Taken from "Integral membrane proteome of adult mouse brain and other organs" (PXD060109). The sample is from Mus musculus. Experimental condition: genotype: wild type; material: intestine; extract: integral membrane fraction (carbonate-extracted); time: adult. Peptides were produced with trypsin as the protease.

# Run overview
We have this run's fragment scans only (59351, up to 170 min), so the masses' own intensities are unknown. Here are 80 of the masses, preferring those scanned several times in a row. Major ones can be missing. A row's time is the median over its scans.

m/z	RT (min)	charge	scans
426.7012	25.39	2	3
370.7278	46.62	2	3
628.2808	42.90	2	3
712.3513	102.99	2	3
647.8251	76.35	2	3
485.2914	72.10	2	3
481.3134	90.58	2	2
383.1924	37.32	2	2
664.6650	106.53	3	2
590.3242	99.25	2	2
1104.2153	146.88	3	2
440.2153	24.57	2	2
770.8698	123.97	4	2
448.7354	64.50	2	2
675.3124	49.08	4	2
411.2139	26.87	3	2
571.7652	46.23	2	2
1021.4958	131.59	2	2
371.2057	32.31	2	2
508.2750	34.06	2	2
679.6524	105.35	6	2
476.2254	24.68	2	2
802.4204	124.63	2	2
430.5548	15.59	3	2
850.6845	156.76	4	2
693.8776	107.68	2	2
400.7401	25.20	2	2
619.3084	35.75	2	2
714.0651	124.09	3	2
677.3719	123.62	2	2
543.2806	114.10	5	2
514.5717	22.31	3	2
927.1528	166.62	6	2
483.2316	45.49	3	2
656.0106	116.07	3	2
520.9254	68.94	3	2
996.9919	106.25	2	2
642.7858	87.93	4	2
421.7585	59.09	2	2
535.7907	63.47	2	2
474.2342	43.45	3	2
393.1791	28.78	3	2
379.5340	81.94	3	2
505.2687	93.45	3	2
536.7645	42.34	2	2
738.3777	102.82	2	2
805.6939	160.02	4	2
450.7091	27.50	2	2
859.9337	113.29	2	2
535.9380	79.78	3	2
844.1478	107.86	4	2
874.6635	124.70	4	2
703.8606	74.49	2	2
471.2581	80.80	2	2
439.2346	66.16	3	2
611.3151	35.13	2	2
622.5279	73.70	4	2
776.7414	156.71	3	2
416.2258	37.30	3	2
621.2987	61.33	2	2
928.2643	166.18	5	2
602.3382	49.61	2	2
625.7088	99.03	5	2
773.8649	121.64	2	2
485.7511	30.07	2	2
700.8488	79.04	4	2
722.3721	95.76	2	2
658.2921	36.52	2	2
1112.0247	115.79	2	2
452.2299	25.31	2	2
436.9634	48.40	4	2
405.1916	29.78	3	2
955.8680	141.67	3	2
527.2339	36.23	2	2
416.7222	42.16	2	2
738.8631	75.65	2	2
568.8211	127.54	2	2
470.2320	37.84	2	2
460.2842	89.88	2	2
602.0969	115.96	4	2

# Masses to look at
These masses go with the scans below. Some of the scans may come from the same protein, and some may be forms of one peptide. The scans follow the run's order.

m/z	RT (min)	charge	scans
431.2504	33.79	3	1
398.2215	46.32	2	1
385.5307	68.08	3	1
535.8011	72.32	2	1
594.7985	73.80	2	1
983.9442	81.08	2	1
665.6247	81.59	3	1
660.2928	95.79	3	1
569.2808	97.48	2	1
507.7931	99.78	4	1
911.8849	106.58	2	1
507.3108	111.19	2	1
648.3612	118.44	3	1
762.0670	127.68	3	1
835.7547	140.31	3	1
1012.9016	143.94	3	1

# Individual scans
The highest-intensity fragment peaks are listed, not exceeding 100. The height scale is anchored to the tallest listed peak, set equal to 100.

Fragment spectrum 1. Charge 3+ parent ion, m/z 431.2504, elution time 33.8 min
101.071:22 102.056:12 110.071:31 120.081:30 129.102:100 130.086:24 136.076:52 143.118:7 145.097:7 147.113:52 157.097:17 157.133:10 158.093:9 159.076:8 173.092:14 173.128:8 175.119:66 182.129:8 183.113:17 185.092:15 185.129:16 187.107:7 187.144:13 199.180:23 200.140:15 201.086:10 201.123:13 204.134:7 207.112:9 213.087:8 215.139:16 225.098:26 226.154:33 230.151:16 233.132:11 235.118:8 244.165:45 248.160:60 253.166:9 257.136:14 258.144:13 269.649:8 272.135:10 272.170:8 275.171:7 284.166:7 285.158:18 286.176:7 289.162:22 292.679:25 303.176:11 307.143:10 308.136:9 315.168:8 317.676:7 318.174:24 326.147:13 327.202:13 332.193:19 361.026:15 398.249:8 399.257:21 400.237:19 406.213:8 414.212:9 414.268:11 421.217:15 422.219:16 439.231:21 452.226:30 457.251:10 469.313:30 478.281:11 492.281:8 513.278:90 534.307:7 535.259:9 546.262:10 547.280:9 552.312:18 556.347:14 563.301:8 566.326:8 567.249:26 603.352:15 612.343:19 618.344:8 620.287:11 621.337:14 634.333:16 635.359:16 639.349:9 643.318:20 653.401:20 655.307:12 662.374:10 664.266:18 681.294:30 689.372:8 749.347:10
Marked peaks: 129.102 -> y1-H2O; 147.113 -> y1; 244.165 -> y2; 226.154 -> y2-H2O; 110.071 -> imm H; 469.313 -> y4; 225.098 -> b2; 130.086 -> y1-NH3; 439.231 -> b4; 653.401 -> y6; 552.312 -> b5; 421.217 -> b4-H2O; 556.347 -> y5; 621.337 -> b6-H2O; 327.202 -> y6²⁺; 326.147 -> b3; 308.136 -> b3-H2O; 639.349 -> b6; 534.307 -> b5-H2O
Best hit: SHTLLSPSPKPK
Reliability: 0.99
Alternative assignments: -
Source protein: Potassium voltage-gated channel subfamily KQT member 1 (Kcnq1, P97414)
Apparently also in the isolation window: LRQDVNDYNR/3 at m/z 431.55, with 175.119 -> y1; 289.162 -> y2; 398.249 -> b3; 452.226 -> y3; 513.278 -> b4; 567.249 -> y4; 612.343 -> b5; 681.294 -> y5

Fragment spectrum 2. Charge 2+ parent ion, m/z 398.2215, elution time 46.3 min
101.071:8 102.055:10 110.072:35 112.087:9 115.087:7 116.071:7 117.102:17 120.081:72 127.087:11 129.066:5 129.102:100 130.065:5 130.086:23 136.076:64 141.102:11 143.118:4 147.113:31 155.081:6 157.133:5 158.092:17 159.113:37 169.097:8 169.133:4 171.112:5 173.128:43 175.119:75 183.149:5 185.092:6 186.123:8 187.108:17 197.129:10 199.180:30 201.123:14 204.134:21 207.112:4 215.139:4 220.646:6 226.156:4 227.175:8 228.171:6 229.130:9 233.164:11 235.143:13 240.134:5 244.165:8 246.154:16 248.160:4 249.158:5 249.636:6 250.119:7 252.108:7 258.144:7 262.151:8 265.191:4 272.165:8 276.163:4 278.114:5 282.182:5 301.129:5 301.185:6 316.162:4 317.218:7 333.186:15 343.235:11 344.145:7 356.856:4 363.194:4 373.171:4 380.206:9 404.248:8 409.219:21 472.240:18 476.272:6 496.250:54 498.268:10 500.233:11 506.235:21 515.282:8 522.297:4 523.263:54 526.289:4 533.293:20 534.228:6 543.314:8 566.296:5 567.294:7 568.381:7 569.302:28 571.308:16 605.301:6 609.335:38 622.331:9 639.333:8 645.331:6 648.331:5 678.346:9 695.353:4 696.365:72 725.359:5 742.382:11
Marked peaks: 175.119 -> y1; 696.365 -> y6; 136.076 -> imm Y; 496.250 -> y4; 609.335 -> y5; 159.113 -> a2; 158.092 -> y1-NH3; 187.108 -> b2; 246.154 -> y2; 333.186 -> y3; 112.087 -> imm R-NH3; 229.130 -> y2-NH3; 169.097 -> b2-H2O; 282.182 -> b3-H2O; 316.162 -> y3-NH3
Best hit: VSIYSAR
Reliability: 0.99
Alternative assignments: -
Source protein: Potassium voltage-gated channel subfamily KQT member 1 (Kcnq1, P97414)

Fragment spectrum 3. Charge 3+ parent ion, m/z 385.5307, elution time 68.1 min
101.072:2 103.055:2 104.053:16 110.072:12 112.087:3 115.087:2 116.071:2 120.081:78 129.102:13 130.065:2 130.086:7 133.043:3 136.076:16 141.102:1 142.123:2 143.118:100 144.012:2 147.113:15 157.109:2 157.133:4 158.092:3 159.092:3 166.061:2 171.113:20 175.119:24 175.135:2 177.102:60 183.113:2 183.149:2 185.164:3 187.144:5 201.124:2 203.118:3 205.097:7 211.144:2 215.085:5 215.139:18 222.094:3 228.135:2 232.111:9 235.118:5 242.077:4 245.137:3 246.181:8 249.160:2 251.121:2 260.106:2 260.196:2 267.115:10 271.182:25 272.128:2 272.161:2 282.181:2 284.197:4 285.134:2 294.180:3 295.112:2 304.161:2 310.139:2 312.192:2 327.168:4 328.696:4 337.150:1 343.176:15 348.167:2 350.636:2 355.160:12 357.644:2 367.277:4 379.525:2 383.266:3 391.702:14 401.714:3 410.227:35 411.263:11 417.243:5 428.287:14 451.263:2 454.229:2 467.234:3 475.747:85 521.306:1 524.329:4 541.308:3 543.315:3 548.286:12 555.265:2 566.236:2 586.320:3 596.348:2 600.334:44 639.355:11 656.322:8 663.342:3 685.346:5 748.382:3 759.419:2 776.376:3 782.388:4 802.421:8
Marked peaks: 175.119 -> y1; 104.053 -> imm M; 343.176 -> y5²⁺; 391.702 -> y6²⁺; 110.072 -> imm H; 548.286 -> y4; 232.111 -> a2; 417.243 -> y3; 685.346 -> y5; 112.087 -> imm R-NH3; 158.092 -> y1-NH3; 133.043 -> a1; 260.106 -> b2; 304.161 -> y2; 157.109 -> y1-H2O; 379.525 -> p-H2O³⁺
Best hit: C[Carbamidomethyl]VLPHMIER
Reliability: 0.90
Alternative assignments: -
Source protein: Dehydrogenase/reductase SDR family member 7 (Dhrs7, Q9CXR1)

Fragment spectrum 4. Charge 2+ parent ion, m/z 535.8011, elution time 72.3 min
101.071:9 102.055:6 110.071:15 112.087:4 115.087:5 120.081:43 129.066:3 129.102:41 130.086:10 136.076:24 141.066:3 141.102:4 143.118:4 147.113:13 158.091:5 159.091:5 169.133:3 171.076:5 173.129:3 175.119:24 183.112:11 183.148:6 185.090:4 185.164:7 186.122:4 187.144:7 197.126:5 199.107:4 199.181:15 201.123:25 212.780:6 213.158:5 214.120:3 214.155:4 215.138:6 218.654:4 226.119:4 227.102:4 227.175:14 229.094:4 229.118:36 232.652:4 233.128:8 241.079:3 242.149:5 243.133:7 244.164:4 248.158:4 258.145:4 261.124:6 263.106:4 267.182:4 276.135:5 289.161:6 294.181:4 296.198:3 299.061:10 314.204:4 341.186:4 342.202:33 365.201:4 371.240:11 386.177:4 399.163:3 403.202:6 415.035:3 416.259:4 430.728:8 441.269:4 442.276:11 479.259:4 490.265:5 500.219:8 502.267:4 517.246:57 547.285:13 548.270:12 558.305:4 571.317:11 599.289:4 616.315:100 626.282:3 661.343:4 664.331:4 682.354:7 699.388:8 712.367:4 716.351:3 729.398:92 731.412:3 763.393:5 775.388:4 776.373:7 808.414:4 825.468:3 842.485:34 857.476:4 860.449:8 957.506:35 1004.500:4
Marked peaks: 616.315 -> y6; 729.398 -> y7; 517.246 -> y5; 229.118 -> b2; 957.506 -> y9; 842.485 -> y8; 342.202 -> b3; 201.123 -> a2; 175.119 -> y1; 199.181 -> IL-CO internal; 227.175 -> IL internal; 500.219 -> y5-NH3; 185.164 -> LV-CO internal; 289.161 -> y3; 403.202 -> y4; 213.158 -> LV internal; 158.091 -> y1-NH3; 112.087 -> imm R-NH3; 229.094 -> NN internal; 441.269 -> DILV internal; 365.201 -> y7²⁺; 314.204 -> a3; 599.289 -> y6-NH3; 186.122 -> VN-CO internal; 386.177 -> y4-NH3; 712.367 -> y7-NH3; 479.259 -> y9²⁺; 214.120 -> VN internal
Best hit: IDILVNNGGR
Reliability: 0.99
Alternative assignments: -
Source protein: Dehydrogenase/reductase SDR family member 7 (Dhrs7, Q9CXR1)

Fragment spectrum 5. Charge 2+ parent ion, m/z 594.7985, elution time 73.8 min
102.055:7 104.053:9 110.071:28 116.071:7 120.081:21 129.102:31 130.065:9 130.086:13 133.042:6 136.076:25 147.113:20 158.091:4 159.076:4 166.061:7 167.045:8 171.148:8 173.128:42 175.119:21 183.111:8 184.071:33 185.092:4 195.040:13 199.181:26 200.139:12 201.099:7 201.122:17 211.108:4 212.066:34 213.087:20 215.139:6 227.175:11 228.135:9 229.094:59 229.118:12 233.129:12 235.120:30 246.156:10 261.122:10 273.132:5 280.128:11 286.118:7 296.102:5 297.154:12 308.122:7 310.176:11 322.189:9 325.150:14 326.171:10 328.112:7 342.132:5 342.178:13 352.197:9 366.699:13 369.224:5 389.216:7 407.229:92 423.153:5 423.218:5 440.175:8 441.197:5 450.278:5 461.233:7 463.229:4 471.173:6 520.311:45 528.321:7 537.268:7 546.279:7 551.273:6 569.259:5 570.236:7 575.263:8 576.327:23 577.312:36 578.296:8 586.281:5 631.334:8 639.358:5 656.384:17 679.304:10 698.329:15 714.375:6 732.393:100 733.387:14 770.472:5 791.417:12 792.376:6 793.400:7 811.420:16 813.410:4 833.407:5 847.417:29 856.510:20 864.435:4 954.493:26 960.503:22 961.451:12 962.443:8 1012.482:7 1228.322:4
Marked peaks: 732.393 -> y6; 407.229 -> y3; 229.094 -> b2; 520.311 -> y4; 212.066 -> b2-NH3; 129.102 -> y1-H2O; 847.417 -> y7; 136.076 -> imm Y; 960.503 -> y8; 147.113 -> y1; 325.150 -> b3-NH3; 342.178 -> b3; 130.086 -> y1-NH3; 366.699 -> y6²⁺; 310.176 -> y2; 326.171 -> LDP internal; 440.175 -> b4-NH3; 201.099 -> a2; 328.112 -> DPD internal; 389.216 -> y3-H2O; 714.375 -> y6-H2O; 441.197 -> LDPD internal; 586.281 -> p-NH3²⁺
Best hit: NNLDPDLPYK
Reliability: 0.99
Alternative assignments: -
Source protein: Dehydrogenase/reductase SDR family member 7 (Dhrs7, Q9CXR1)

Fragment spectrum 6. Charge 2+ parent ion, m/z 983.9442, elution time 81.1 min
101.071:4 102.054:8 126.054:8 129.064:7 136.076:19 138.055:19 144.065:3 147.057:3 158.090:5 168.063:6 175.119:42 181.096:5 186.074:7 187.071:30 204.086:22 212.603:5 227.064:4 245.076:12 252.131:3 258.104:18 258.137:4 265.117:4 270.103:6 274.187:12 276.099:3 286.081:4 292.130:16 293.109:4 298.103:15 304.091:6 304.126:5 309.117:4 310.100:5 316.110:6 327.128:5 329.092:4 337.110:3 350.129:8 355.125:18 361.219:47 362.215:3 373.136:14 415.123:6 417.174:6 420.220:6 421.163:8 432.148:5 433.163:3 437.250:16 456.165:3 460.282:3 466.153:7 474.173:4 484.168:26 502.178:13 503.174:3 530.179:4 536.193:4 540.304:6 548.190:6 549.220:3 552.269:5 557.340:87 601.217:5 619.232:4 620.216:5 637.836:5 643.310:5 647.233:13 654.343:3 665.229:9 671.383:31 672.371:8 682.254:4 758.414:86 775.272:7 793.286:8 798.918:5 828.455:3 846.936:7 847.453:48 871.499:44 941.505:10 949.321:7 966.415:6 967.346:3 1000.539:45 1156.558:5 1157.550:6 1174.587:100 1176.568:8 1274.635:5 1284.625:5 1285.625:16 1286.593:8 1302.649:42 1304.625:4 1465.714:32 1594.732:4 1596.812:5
Marked peaks: 1174.587 -> y10; 557.340 -> y5; 758.414 -> y7; 361.219 -> y3; 1000.539 -> y9; 871.499 -> y8; 175.119 -> y1; 1302.649 -> y11; 1465.714 -> y12; 671.383 -> y6; 187.071 -> DA internal; 484.168 -> b5-H2O; 136.076 -> imm Y; 355.125 -> b4-H2O; 1285.625 -> y11-NH3; 292.130 -> YQ internal; 298.103 -> b3-H2O; 373.136 -> b4; 502.178 -> b5; 647.233 -> b6-H2O; 245.076 -> b2; 274.187 -> y2; 102.054 -> a1; 129.064 -> AG internal; 316.110 -> b3; 1157.550 -> y10-NH3; 1284.625 -> y11-H2O; 158.090 -> y1-NH3; 643.310 -> y11-NH3²⁺; 101.071 -> imm Q; 227.064 -> b2-H2O; 967.346 -> b8; 460.282 -> y4
Best hit: EDAGEYQC[Propionamide]EISNPVSVR
Reliability: 0.75
Alternative assignments: -
Source protein: Cell adhesion molecule CEACAM1 (Ceacam1, P31809), if the peptide is right

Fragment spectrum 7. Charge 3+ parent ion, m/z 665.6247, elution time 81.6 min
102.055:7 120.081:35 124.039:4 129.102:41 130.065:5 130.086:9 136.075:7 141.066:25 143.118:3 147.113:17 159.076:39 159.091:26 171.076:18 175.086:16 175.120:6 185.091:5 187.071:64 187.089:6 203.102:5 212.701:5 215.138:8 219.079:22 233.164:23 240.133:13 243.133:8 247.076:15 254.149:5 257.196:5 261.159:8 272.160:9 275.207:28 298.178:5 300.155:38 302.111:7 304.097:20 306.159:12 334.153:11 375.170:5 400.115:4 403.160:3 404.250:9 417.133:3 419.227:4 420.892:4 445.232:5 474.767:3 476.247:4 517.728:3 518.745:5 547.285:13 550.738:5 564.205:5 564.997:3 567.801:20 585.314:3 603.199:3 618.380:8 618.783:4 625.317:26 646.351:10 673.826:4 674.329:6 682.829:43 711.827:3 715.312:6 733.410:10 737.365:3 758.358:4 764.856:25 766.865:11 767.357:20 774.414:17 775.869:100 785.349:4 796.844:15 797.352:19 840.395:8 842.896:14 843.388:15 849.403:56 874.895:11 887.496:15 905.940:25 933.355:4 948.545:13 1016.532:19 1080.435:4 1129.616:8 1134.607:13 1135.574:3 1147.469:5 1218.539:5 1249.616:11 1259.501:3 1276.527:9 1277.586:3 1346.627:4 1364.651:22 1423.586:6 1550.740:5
Marked peaks: 764.856 -> y12-CH4SO²⁺; 219.079 -> a2; 304.097 -> b3; 797.352 -> y12²⁺ 13C; 247.076 -> b2; 796.844 -> y12²⁺; 842.896 -> y14-CH4SO²⁺; 874.895 -> y14²⁺; 102.055 -> imm E; 136.075 -> imm Y; 175.120 -> y1; 715.312 -> y11²⁺; 375.170 -> a4; 550.738 -> y8²⁺; 737.365 -> y5; 403.160 -> b4
Best hit: DMGVYTLDM[Oxidation]TDENYRR
Reliability: 0.90
Alternative assignments: -
Source protein: Cell adhesion molecule CEACAM1 (Ceacam1, P31809)
Apparently also in the isolation window: GELFWDDGESKDTIEKK/3 at m/z 666.32, with 147.113 -> y1; 187.071 -> b2; 275.207 -> y2; 300.155 -> b3; 404.250 -> y3; 618.380 -> y5; 733.410 -> y6; 1249.616 -> y11; 1364.651 -> y12

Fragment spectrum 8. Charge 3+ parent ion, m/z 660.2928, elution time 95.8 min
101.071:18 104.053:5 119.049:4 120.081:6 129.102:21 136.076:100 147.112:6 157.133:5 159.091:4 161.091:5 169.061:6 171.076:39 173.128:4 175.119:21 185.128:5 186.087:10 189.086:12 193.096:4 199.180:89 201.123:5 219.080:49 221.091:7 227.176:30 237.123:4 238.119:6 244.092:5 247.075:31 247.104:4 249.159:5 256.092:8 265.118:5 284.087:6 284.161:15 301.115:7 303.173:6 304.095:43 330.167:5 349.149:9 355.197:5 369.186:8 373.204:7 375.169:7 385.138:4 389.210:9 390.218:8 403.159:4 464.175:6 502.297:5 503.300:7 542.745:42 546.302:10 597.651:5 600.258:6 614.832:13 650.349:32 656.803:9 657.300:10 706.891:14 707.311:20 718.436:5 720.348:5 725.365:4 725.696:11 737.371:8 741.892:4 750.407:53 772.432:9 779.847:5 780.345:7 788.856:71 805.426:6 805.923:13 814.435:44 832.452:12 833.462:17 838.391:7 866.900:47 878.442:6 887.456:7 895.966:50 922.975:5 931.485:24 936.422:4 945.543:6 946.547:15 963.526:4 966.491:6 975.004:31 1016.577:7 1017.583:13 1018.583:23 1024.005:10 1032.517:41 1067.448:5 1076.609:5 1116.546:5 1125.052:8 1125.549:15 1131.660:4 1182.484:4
Against scan 7, the neutral mass is about 16.00 Da lighter. The peaks in common include that scan's b2, b3, b4, y1 and y5. Shifted by that mass, divided by the ion's charge: scan 7's y8²⁺ to 542.745, y12²⁺ to 788.856, y14²⁺ to 866.900.
Marked peaks: 136.076 -> imm Y; 788.856 -> y12²⁺; 219.080 -> a2; 866.900 -> y14²⁺; 304.095 -> b3; 542.745 -> y8²⁺; 247.075 -> b2; 175.119 -> y1; 657.300 -> y10²⁺ 13C; 656.803 -> y10²⁺; 369.186 -> y5²⁺; 737.371 -> y5; 838.391 -> y13²⁺; 780.345 -> y12-H2O²⁺ 13C; 375.169 -> a4; 600.258 -> y9²⁺; 104.053 -> imm M; 720.348 -> y5-NH3; 330.167 -> TLD internal; 779.847 -> y12-H2O²⁺; 1067.448 -> y8-NH3; 1182.484 -> y9-NH3; 936.422 -> y7-NH3; 403.159 -> b4
Best hit: DMGVYTLDMTDENYRR
Reliability: 0.99
Alternative assignments: -
Source protein: Cell adhesion molecule CEACAM1 (Ceacam1, P31809)

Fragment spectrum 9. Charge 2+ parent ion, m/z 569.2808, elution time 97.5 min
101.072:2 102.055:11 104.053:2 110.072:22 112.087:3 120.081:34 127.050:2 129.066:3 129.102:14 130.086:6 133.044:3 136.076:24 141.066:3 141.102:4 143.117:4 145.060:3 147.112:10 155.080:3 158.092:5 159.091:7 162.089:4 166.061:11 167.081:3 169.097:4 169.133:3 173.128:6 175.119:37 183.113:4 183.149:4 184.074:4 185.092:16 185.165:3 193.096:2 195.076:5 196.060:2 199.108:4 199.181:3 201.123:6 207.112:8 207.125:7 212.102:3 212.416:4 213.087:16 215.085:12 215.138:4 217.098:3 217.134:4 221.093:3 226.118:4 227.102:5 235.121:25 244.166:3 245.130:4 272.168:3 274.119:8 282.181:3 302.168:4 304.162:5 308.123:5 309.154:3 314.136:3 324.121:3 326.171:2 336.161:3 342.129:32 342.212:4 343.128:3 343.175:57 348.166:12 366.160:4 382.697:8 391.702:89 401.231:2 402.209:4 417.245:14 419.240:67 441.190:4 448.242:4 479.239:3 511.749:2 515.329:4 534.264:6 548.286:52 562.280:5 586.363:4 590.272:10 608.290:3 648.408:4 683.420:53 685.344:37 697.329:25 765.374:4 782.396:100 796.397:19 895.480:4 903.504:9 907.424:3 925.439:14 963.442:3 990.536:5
Relative to scan 3, this peptide measures about 17.02 Da lighter. Shared peaks include that scan's y1, y2, y3, y4, y5, y5²⁺ and y6²⁺.
Marked peaks: 782.396 -> y6; 391.702 -> y6²⁺; 343.175 -> y5²⁺; 548.286 -> y4; 175.119 -> y1; 685.344 -> y5; 235.121 -> PH internal; 110.072 -> imm H; 417.245 -> y3; 215.085 -> a2; 102.055 -> imm E; 590.272 -> b5; 382.697 -> y6-H2O²⁺; 207.125 -> PH-CO internal; 158.092 -> y1-NH3; 304.162 -> y2; 562.280 -> a5; 895.480 -> y7; 765.374 -> y6-NH3; 448.242 -> y7²⁺; 245.130 -> MI internal; 366.160 -> PHM internal; 112.087 -> imm R-NH3; 608.290 -> PHMIE internal; 479.239 -> LPHM internal; 963.442 -> b8; 104.053 -> imm M
Best hit: C[Pyro-carbamidomethyl]VLPHMIER
Reliability: 0.75
Alternative assignments: -
Source protein: Dehydrogenase/reductase SDR family member 7 (Dhrs7, Q9CXR1), if the peptide is right

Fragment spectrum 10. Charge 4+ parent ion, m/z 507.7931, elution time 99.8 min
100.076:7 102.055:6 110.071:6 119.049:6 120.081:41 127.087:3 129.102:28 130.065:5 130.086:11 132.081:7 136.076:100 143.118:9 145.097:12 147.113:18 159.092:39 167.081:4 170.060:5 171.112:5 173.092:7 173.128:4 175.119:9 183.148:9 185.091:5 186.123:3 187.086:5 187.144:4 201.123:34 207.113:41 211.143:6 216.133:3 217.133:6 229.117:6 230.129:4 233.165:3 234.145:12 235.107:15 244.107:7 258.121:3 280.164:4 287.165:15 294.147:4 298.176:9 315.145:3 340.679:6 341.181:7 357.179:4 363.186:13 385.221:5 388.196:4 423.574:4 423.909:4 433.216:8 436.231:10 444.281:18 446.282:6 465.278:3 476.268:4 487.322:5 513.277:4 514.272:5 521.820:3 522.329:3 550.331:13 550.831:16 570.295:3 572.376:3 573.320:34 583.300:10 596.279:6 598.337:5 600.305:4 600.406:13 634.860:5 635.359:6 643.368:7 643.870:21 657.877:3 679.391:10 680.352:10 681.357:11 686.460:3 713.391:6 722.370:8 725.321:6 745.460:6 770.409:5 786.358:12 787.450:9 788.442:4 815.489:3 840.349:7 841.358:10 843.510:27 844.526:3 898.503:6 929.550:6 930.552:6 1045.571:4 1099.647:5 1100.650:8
Marked peaks: 120.081 -> imm F; 573.320 -> y5; 129.102 -> y1-H2O; 147.113 -> y1; 287.165 -> y5²⁺; 363.186 -> y3; 130.086 -> y1-NH3; 298.176 -> PSL internal; 173.092 -> y3-H2O²⁺; 713.391 -> b6; 898.503 -> b8; 102.055 -> imm E; 385.221 -> b3; 598.337 -> b11²⁺; 770.409 -> b7; 280.164 -> PSL-H2O internal; 476.268 -> y4; 513.277 -> b4; 230.129 -> y4-NH3²⁺; 600.305 -> b5; 127.087 -> b2-NH3²⁺; 465.278 -> y8-NH3²⁺
Best hit: RLDQSIGKPSLFIPISEK
Reliability: 0.98
Alternative assignments: -
Source protein: Potassium voltage-gated channel subfamily KQT member 1 (Kcnq1, P97414)
Apparently also in the isolation window: RFEYEDPFFNR/3 at m/z 507.24, with 175.119 -> y1; 433.216 -> b3; 436.231 -> y3; 596.279 -> b4; 680.352 -> y5; 725.321 -> b5; 840.349 -> b6

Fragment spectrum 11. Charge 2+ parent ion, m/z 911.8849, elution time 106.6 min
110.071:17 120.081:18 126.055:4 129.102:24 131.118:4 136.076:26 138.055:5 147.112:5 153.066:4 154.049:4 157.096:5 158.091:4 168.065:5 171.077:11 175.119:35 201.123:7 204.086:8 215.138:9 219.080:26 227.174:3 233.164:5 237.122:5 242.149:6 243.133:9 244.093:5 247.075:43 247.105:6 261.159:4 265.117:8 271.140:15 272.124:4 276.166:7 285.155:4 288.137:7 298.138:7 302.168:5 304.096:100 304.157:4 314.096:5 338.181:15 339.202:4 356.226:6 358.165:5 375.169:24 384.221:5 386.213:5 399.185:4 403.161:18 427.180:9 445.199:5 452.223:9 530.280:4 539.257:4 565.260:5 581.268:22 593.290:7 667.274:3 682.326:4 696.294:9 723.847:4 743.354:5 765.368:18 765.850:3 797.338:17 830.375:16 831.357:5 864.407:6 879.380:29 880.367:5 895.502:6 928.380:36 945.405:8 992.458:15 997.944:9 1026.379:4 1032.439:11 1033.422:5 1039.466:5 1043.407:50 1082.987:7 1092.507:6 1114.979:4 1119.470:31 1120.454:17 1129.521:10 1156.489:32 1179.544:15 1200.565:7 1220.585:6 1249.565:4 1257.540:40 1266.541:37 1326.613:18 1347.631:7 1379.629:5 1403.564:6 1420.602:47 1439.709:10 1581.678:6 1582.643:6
Relative to scan 8, this peptide measures about 156.10 Da lighter. The peaks in common include that scan's b2, b3, b4 and y1. Moved by the same mass: that scan's y5 to 581.268 (y4 here).
Marked peaks: 304.096 -> b3; 1043.407 -> y8; 1420.602 -> y11; 247.075 -> b2; 1257.540 -> y10; 928.380 -> y7; 175.119 -> y1; 1156.489 -> y9; 136.076 -> imm Y; 219.080 -> a2; 129.102 -> GV-CO internal; 375.169 -> a4; 581.268 -> y4; 403.161 -> b4; 797.338 -> y6; 338.181 -> y2; 215.138 -> TL internal; 696.294 -> y5; 452.223 -> y3; 265.117 -> YT internal; 288.137 -> MGV internal; 247.105 -> YT-H2O internal; 1403.564 -> y11-NH3; 157.096 -> GV internal; 237.122 -> YT-CO internal; 244.093 -> EN internal; 158.091 -> y1-NH3; 1026.379 -> y8-NH3; 667.274 -> b6
Best hit: DMGVYTLDMTDENYR
Reliability: 0.99
Alternative assignments: -
Source protein: Cell adhesion molecule CEACAM1 (Ceacam1, P31809)

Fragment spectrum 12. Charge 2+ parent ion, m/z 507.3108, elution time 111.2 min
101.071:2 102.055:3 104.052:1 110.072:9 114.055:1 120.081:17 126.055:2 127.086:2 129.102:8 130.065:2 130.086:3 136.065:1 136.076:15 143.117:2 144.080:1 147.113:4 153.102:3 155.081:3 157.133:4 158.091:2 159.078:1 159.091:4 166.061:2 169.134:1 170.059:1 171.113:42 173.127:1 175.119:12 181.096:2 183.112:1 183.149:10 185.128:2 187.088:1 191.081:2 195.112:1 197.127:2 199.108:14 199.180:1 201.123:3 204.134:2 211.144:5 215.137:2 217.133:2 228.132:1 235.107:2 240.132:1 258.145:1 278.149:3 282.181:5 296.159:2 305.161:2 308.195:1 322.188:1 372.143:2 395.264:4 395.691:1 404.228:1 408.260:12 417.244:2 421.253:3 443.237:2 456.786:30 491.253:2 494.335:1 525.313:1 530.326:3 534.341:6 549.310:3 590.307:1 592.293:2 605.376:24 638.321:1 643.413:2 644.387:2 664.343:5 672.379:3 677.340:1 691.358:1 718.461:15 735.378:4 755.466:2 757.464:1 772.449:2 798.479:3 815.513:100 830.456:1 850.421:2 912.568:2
Marked peaks: 815.513 -> y7; 171.113 -> a2; 456.786 -> y8²⁺; 605.376 -> y5; 120.081 -> imm F; 718.461 -> y6; 199.108 -> b2; 408.260 -> y7²⁺; 175.119 -> y1; 183.149 -> PL-CO internal; 534.341 -> y4; 211.144 -> PL internal; 282.181 -> PLA internal; 157.133 -> LA-CO internal; 395.264 -> PLAL internal; 421.253 -> y3; 798.479 -> y7-NH3; 278.149 -> b3-H2O; 296.159 -> b3; 158.091 -> y1-NH3; 305.161 -> y2-NH3; 185.128 -> LA internal; 181.096 -> b2-H2O; 912.568 -> y8; 308.195 -> PPL internal; 322.188 -> y2; 494.335 -> PLALV internal; 195.112 -> PP internal; 404.228 -> y3-NH3
Best hit: TPPLALVFR
Reliability: 0.99
Alternative assignments: -
Source protein: Guanine deaminase (Gda, Q9R111)

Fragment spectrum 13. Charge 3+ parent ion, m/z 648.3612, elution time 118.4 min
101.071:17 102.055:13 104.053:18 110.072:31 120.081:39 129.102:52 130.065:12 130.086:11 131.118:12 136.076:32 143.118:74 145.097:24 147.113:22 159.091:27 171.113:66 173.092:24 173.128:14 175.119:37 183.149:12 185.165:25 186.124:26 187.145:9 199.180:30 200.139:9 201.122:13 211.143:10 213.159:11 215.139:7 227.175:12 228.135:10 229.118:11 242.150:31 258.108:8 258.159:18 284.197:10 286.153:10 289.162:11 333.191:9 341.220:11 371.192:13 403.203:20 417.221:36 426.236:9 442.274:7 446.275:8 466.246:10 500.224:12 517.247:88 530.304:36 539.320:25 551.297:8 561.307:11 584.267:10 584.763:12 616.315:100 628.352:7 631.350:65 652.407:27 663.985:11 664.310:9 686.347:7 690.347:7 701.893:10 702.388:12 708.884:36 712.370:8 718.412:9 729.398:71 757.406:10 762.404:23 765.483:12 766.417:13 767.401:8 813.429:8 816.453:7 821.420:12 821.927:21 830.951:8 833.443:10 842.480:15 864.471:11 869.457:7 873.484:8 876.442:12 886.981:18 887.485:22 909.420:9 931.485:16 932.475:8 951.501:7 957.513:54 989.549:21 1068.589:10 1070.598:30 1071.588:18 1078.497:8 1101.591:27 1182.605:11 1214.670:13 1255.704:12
Compared with scan 4, this peptide measures about 872.47 Da heavier. Shared peaks include that scan's y1, y3, y4, y5, y6, y7, y8 and y9. Shifted by that mass: that scan's b2 to 1101.591 (b10 here), b3 to 1214.670 (b11 here).
Marked peaks: 616.315 -> y6; 517.247 -> y5; 143.118 -> a2; 729.398 -> y7; 171.113 -> b2; 957.513 -> y9; 120.081 -> imm F; 175.119 -> y1; 1070.598 -> y10; 1101.591 -> b10; 887.485 -> y16²⁺ 13C; 821.927 -> y15-NH3²⁺; 403.203 -> y4; 886.981 -> y16²⁺; 101.071 -> imm Q; 842.480 -> y8; 371.192 -> LQE internal; 1214.670 -> b11; 102.055 -> imm E; 766.417 -> y14²⁺; 1255.704 -> y12; 702.388 -> y13²⁺ 13C; 500.224 -> y5-NH3; 341.220 -> VLQ internal; 289.162 -> y3; 284.197 -> b3; 701.893 -> y13²⁺; 757.406 -> y14-H2O²⁺; 333.191 -> FGK internal; 446.275 -> FGKI internal; 551.297 -> b10²⁺; 873.484 -> b8; 712.370 -> y7-NH3; 628.352 -> y12²⁺
Best hit: AVLQEFGKIDILVNNGGR
Reliability: 0.99
Alternative assignments: -
Source protein: Dehydrogenase/reductase SDR family member 7 (Dhrs7, Q9CXR1)
Apparently also in the isolation window: IPLSQLLTSDNMTINQR/3 at m/z 648.68, with 211.143 -> b2; 417.221 -> y3; 530.304 -> y4; 539.320 -> b5; 631.350 -> y5; 765.483 -> b7; 1068.589 -> b10; 1078.497 -> y9

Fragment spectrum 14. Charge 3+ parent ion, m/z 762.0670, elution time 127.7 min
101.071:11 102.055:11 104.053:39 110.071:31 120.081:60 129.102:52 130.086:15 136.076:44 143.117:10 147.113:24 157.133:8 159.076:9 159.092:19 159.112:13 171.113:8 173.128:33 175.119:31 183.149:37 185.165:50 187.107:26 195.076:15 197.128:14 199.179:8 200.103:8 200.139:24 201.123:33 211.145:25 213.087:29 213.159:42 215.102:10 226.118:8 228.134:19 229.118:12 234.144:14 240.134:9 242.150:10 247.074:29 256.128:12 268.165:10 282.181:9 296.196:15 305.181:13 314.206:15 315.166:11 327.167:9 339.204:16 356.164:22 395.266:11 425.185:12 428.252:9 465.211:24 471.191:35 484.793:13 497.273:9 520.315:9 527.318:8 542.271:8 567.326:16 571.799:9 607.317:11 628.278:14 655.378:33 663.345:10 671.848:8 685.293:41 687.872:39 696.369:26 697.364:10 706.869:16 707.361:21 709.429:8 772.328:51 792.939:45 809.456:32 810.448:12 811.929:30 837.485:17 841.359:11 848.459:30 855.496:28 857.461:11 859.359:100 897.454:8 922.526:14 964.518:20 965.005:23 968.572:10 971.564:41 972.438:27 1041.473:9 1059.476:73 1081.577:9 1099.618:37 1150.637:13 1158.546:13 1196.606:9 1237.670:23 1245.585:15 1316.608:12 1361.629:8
Marked peaks: 859.359 -> y8; 1059.476 -> y10; 129.102 -> y1-H2O; 772.328 -> y7; 185.165 -> a2; 136.076 -> imm Y; 213.159 -> b2; 685.293 -> y6; 855.496 -> b9; 972.438 -> y9; 147.113 -> y1; 465.211 -> y4; 837.485 -> b9-H2O; 1245.585 -> y12; 296.196 -> b3-H2O; 130.086 -> y1-NH3; 314.206 -> b3; 234.144 -> y2; 628.278 -> y5; 1158.546 -> y11; 305.181 -> y3; 1316.608 -> y13; 395.266 -> b4-H2O; 315.166 -> TVN internal; 841.359 -> y8-H2O; 242.150 -> IAG internal; 968.572 -> b10; 1041.473 -> y10-H2O; 527.318 -> b5; 709.429 -> b7-H2O
Best hit: IVTVNSIAGIASVSLSSGYC[Carbamidomethyl]ASK
Reliability: 0.99
Alternative assignments: -
Source protein: Dehydrogenase/reductase SDR family member 7 (Dhrs7, Q9CXR1)

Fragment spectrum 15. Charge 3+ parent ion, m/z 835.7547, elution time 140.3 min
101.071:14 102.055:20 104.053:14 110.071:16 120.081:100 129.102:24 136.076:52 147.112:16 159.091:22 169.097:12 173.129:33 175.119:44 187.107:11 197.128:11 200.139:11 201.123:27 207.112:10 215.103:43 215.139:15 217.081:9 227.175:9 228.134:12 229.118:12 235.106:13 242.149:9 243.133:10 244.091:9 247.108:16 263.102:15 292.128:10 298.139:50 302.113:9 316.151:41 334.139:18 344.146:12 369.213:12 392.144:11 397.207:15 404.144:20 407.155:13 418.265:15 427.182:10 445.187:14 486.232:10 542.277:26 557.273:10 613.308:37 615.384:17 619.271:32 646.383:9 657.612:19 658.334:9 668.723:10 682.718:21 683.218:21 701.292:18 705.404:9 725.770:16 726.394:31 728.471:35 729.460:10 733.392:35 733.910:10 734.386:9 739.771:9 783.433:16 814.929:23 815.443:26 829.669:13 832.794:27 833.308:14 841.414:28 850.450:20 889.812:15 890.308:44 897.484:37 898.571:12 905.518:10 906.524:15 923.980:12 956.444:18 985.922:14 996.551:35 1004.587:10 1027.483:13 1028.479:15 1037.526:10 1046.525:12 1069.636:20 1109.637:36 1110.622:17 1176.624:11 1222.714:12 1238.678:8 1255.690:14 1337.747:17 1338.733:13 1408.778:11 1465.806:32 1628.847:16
Marked peaks: 120.081 -> imm F; 136.076 -> imm Y; 298.139 -> b3-H2O; 215.103 -> b2; 316.151 -> b3; 897.484 -> y8; 1109.637 -> y10; 996.551 -> y9; 733.392 -> y14²⁺; 1465.806 -> y14; 201.123 -> y4-NH3²⁺; 129.102 -> y1-H2O; 814.929 -> y15²⁺; 102.055 -> imm E; 850.450 -> y16²⁺; 334.139 -> DFA internal; 1337.747 -> y12; 147.112 -> y1; 110.071 -> imm H; 783.433 -> y7; 1628.847 -> y15; 418.265 -> y4; 397.207 -> b4-H2O; 407.155 -> YGAD internal; 344.146 -> VED internal; 1222.714 -> y11; 923.980 -> y17²⁺; 392.144 -> EDF internal; 1408.778 -> y13; 187.107 -> a2; 1037.526 -> y19-NH3²⁺; 292.128 -> AYG internal; 244.091 -> GAD internal; 646.383 -> y6
Best hit: VDTVEDFAYGADILVNHLDGTLK
Reliability: 0.99
Alternative assignments: -
Source protein: Lecithin retinol acyltransferase (Lrat, Q9JI60)

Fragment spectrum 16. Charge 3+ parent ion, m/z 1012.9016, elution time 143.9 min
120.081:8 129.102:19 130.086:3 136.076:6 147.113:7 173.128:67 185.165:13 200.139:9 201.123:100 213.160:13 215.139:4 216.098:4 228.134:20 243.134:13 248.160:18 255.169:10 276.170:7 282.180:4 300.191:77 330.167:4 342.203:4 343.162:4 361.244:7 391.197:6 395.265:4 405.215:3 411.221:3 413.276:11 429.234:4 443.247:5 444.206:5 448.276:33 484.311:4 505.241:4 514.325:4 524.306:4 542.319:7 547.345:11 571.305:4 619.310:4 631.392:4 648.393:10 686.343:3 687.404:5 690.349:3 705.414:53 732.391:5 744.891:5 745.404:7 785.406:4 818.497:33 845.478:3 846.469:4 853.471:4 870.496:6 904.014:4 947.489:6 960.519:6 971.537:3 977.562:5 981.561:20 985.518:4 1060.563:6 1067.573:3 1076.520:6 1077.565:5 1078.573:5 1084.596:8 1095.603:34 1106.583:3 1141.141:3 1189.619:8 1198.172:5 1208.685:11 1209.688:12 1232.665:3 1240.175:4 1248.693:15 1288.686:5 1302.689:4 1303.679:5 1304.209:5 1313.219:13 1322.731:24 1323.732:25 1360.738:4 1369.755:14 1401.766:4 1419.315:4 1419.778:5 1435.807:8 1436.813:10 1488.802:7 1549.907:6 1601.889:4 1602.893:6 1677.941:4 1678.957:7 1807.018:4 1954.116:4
Marked peaks: 201.123 -> b2; 300.191 -> b3; 173.128 -> a2; 705.414 -> y7; 1095.603 -> y10; 448.276 -> y4; 818.497 -> y8; 1323.732 -> y12 13C; 1322.731 -> y12; 981.561 -> y9; 228.134 -> NL internal; 129.102 -> y1-H2O; 248.160 -> y2; 213.160 -> LV internal; 243.134 -> LE internal; 185.165 -> LV-CO internal; 1209.688 -> y11 13C; 1208.685 -> y11; 413.276 -> b4; 547.345 -> y5; 1436.813 -> y13 13C; 648.393 -> y6; 200.139 -> NL-CO internal; 1435.807 -> y13; 1084.596 -> b10; 120.081 -> imm F; 1488.802 -> b13; 276.170 -> FK internal; 1678.957 -> y15 13C; 542.319 -> b5; 147.113 -> y1; 361.244 -> y3; 1602.893 -> b14 13C; 136.076 -> imm Y; 391.197 -> LNY internal; 870.496 -> b8; 1304.209 -> y23-NH3²⁺; 1078.573 -> y10-NH3; 687.404 -> y7-H2O; 443.247 -> VLET internal; 444.206 -> TNLD internal; 282.180 -> b3-H2O; 1360.738 -> y24-NH3²⁺; 505.241 -> NLNY internal; 1601.889 -> b14; 1677.941 -> y15; 216.098 -> TN internal; 343.162 -> NLD internal; 342.203 -> VLE internal; 524.306 -> b5-H2O; 215.139 -> LT internal; 514.325 -> a5; 985.518 -> b9; 853.471 -> b8-NH3; 484.311 -> KELI internal; 395.265 -> b4-H2O; 130.086 -> y1-NH3; 405.215 -> FKE internal
Best hit: SLVLETNLDVFKELINLNYIGTVSLTK
Reliability: 0.99
Alternative assignments: -
Source protein: Dehydrogenase/reductase SDR family member 7 (Dhrs7, Q9CXR1)

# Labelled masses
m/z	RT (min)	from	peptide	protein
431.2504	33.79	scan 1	SHTLLSPSPKPK	Kcnq1
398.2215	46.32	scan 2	VSIYSAR	Kcnq1
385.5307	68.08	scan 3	C[Carbamidomethyl]VLPHMIER	Dhrs7
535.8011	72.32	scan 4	IDILVNNGGR	Dhrs7
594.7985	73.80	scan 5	NNLDPDLPYK	Dhrs7
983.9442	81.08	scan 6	EDAGEYQC[Propionamide]EISNPVSVR (uncertain)	Ceacam1, if the peptide is right
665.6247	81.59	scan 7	DMGVYTLDM[Oxidation]TDENYRR	Ceacam1
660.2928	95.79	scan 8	DMGVYTLDMTDENYRR	Ceacam1
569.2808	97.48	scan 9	C[Pyro-carbamidomethyl]VLPHMIER (uncertain)	Dhrs7, if the peptide is right
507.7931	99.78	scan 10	RLDQSIGKPSLFIPISEK	Kcnq1
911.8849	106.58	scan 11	DMGVYTLDMTDENYR	Ceacam1
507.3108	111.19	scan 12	TPPLALVFR	Gda
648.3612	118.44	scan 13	AVLQEFGKIDILVNNGGR	Dhrs7
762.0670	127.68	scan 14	IVTVNSIAGIASVSLSSGYC[Carbamidomethyl]ASK	Dhrs7
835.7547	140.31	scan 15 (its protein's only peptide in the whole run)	VDTVEDFAYGADILVNHLDGTLK	Lrat (rests on one peptide)
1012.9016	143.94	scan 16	SLVLETNLDVFKELINLNYIGTVSLTK	Dhrs7

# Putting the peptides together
- Scans 1, 2 and 10: 3 peptides of Potassium voltage-gated channel subfamily KQT member 1 (Kcnq1, P97414). These scans cover residues 90-96, 401-412 and 561-578 of its 668 residues.
- Scans 3, 4, 5, 13, 14 and 16: 6 peptides of Dehydrogenase/reductase SDR family member 7 (Dhrs7, Q9CXR1). These scans cover residues 124-141, 145-180, 185-207 and 322-331 of its 338 residues. Scan 9 may belong here too.
- Scans 7, 8 and 11: 2 peptides of Cell adhesion molecule CEACAM1 (Ceacam1, P31809). These scans cover residues 116-131 of its 521 residues. Scan 6 may belong here too.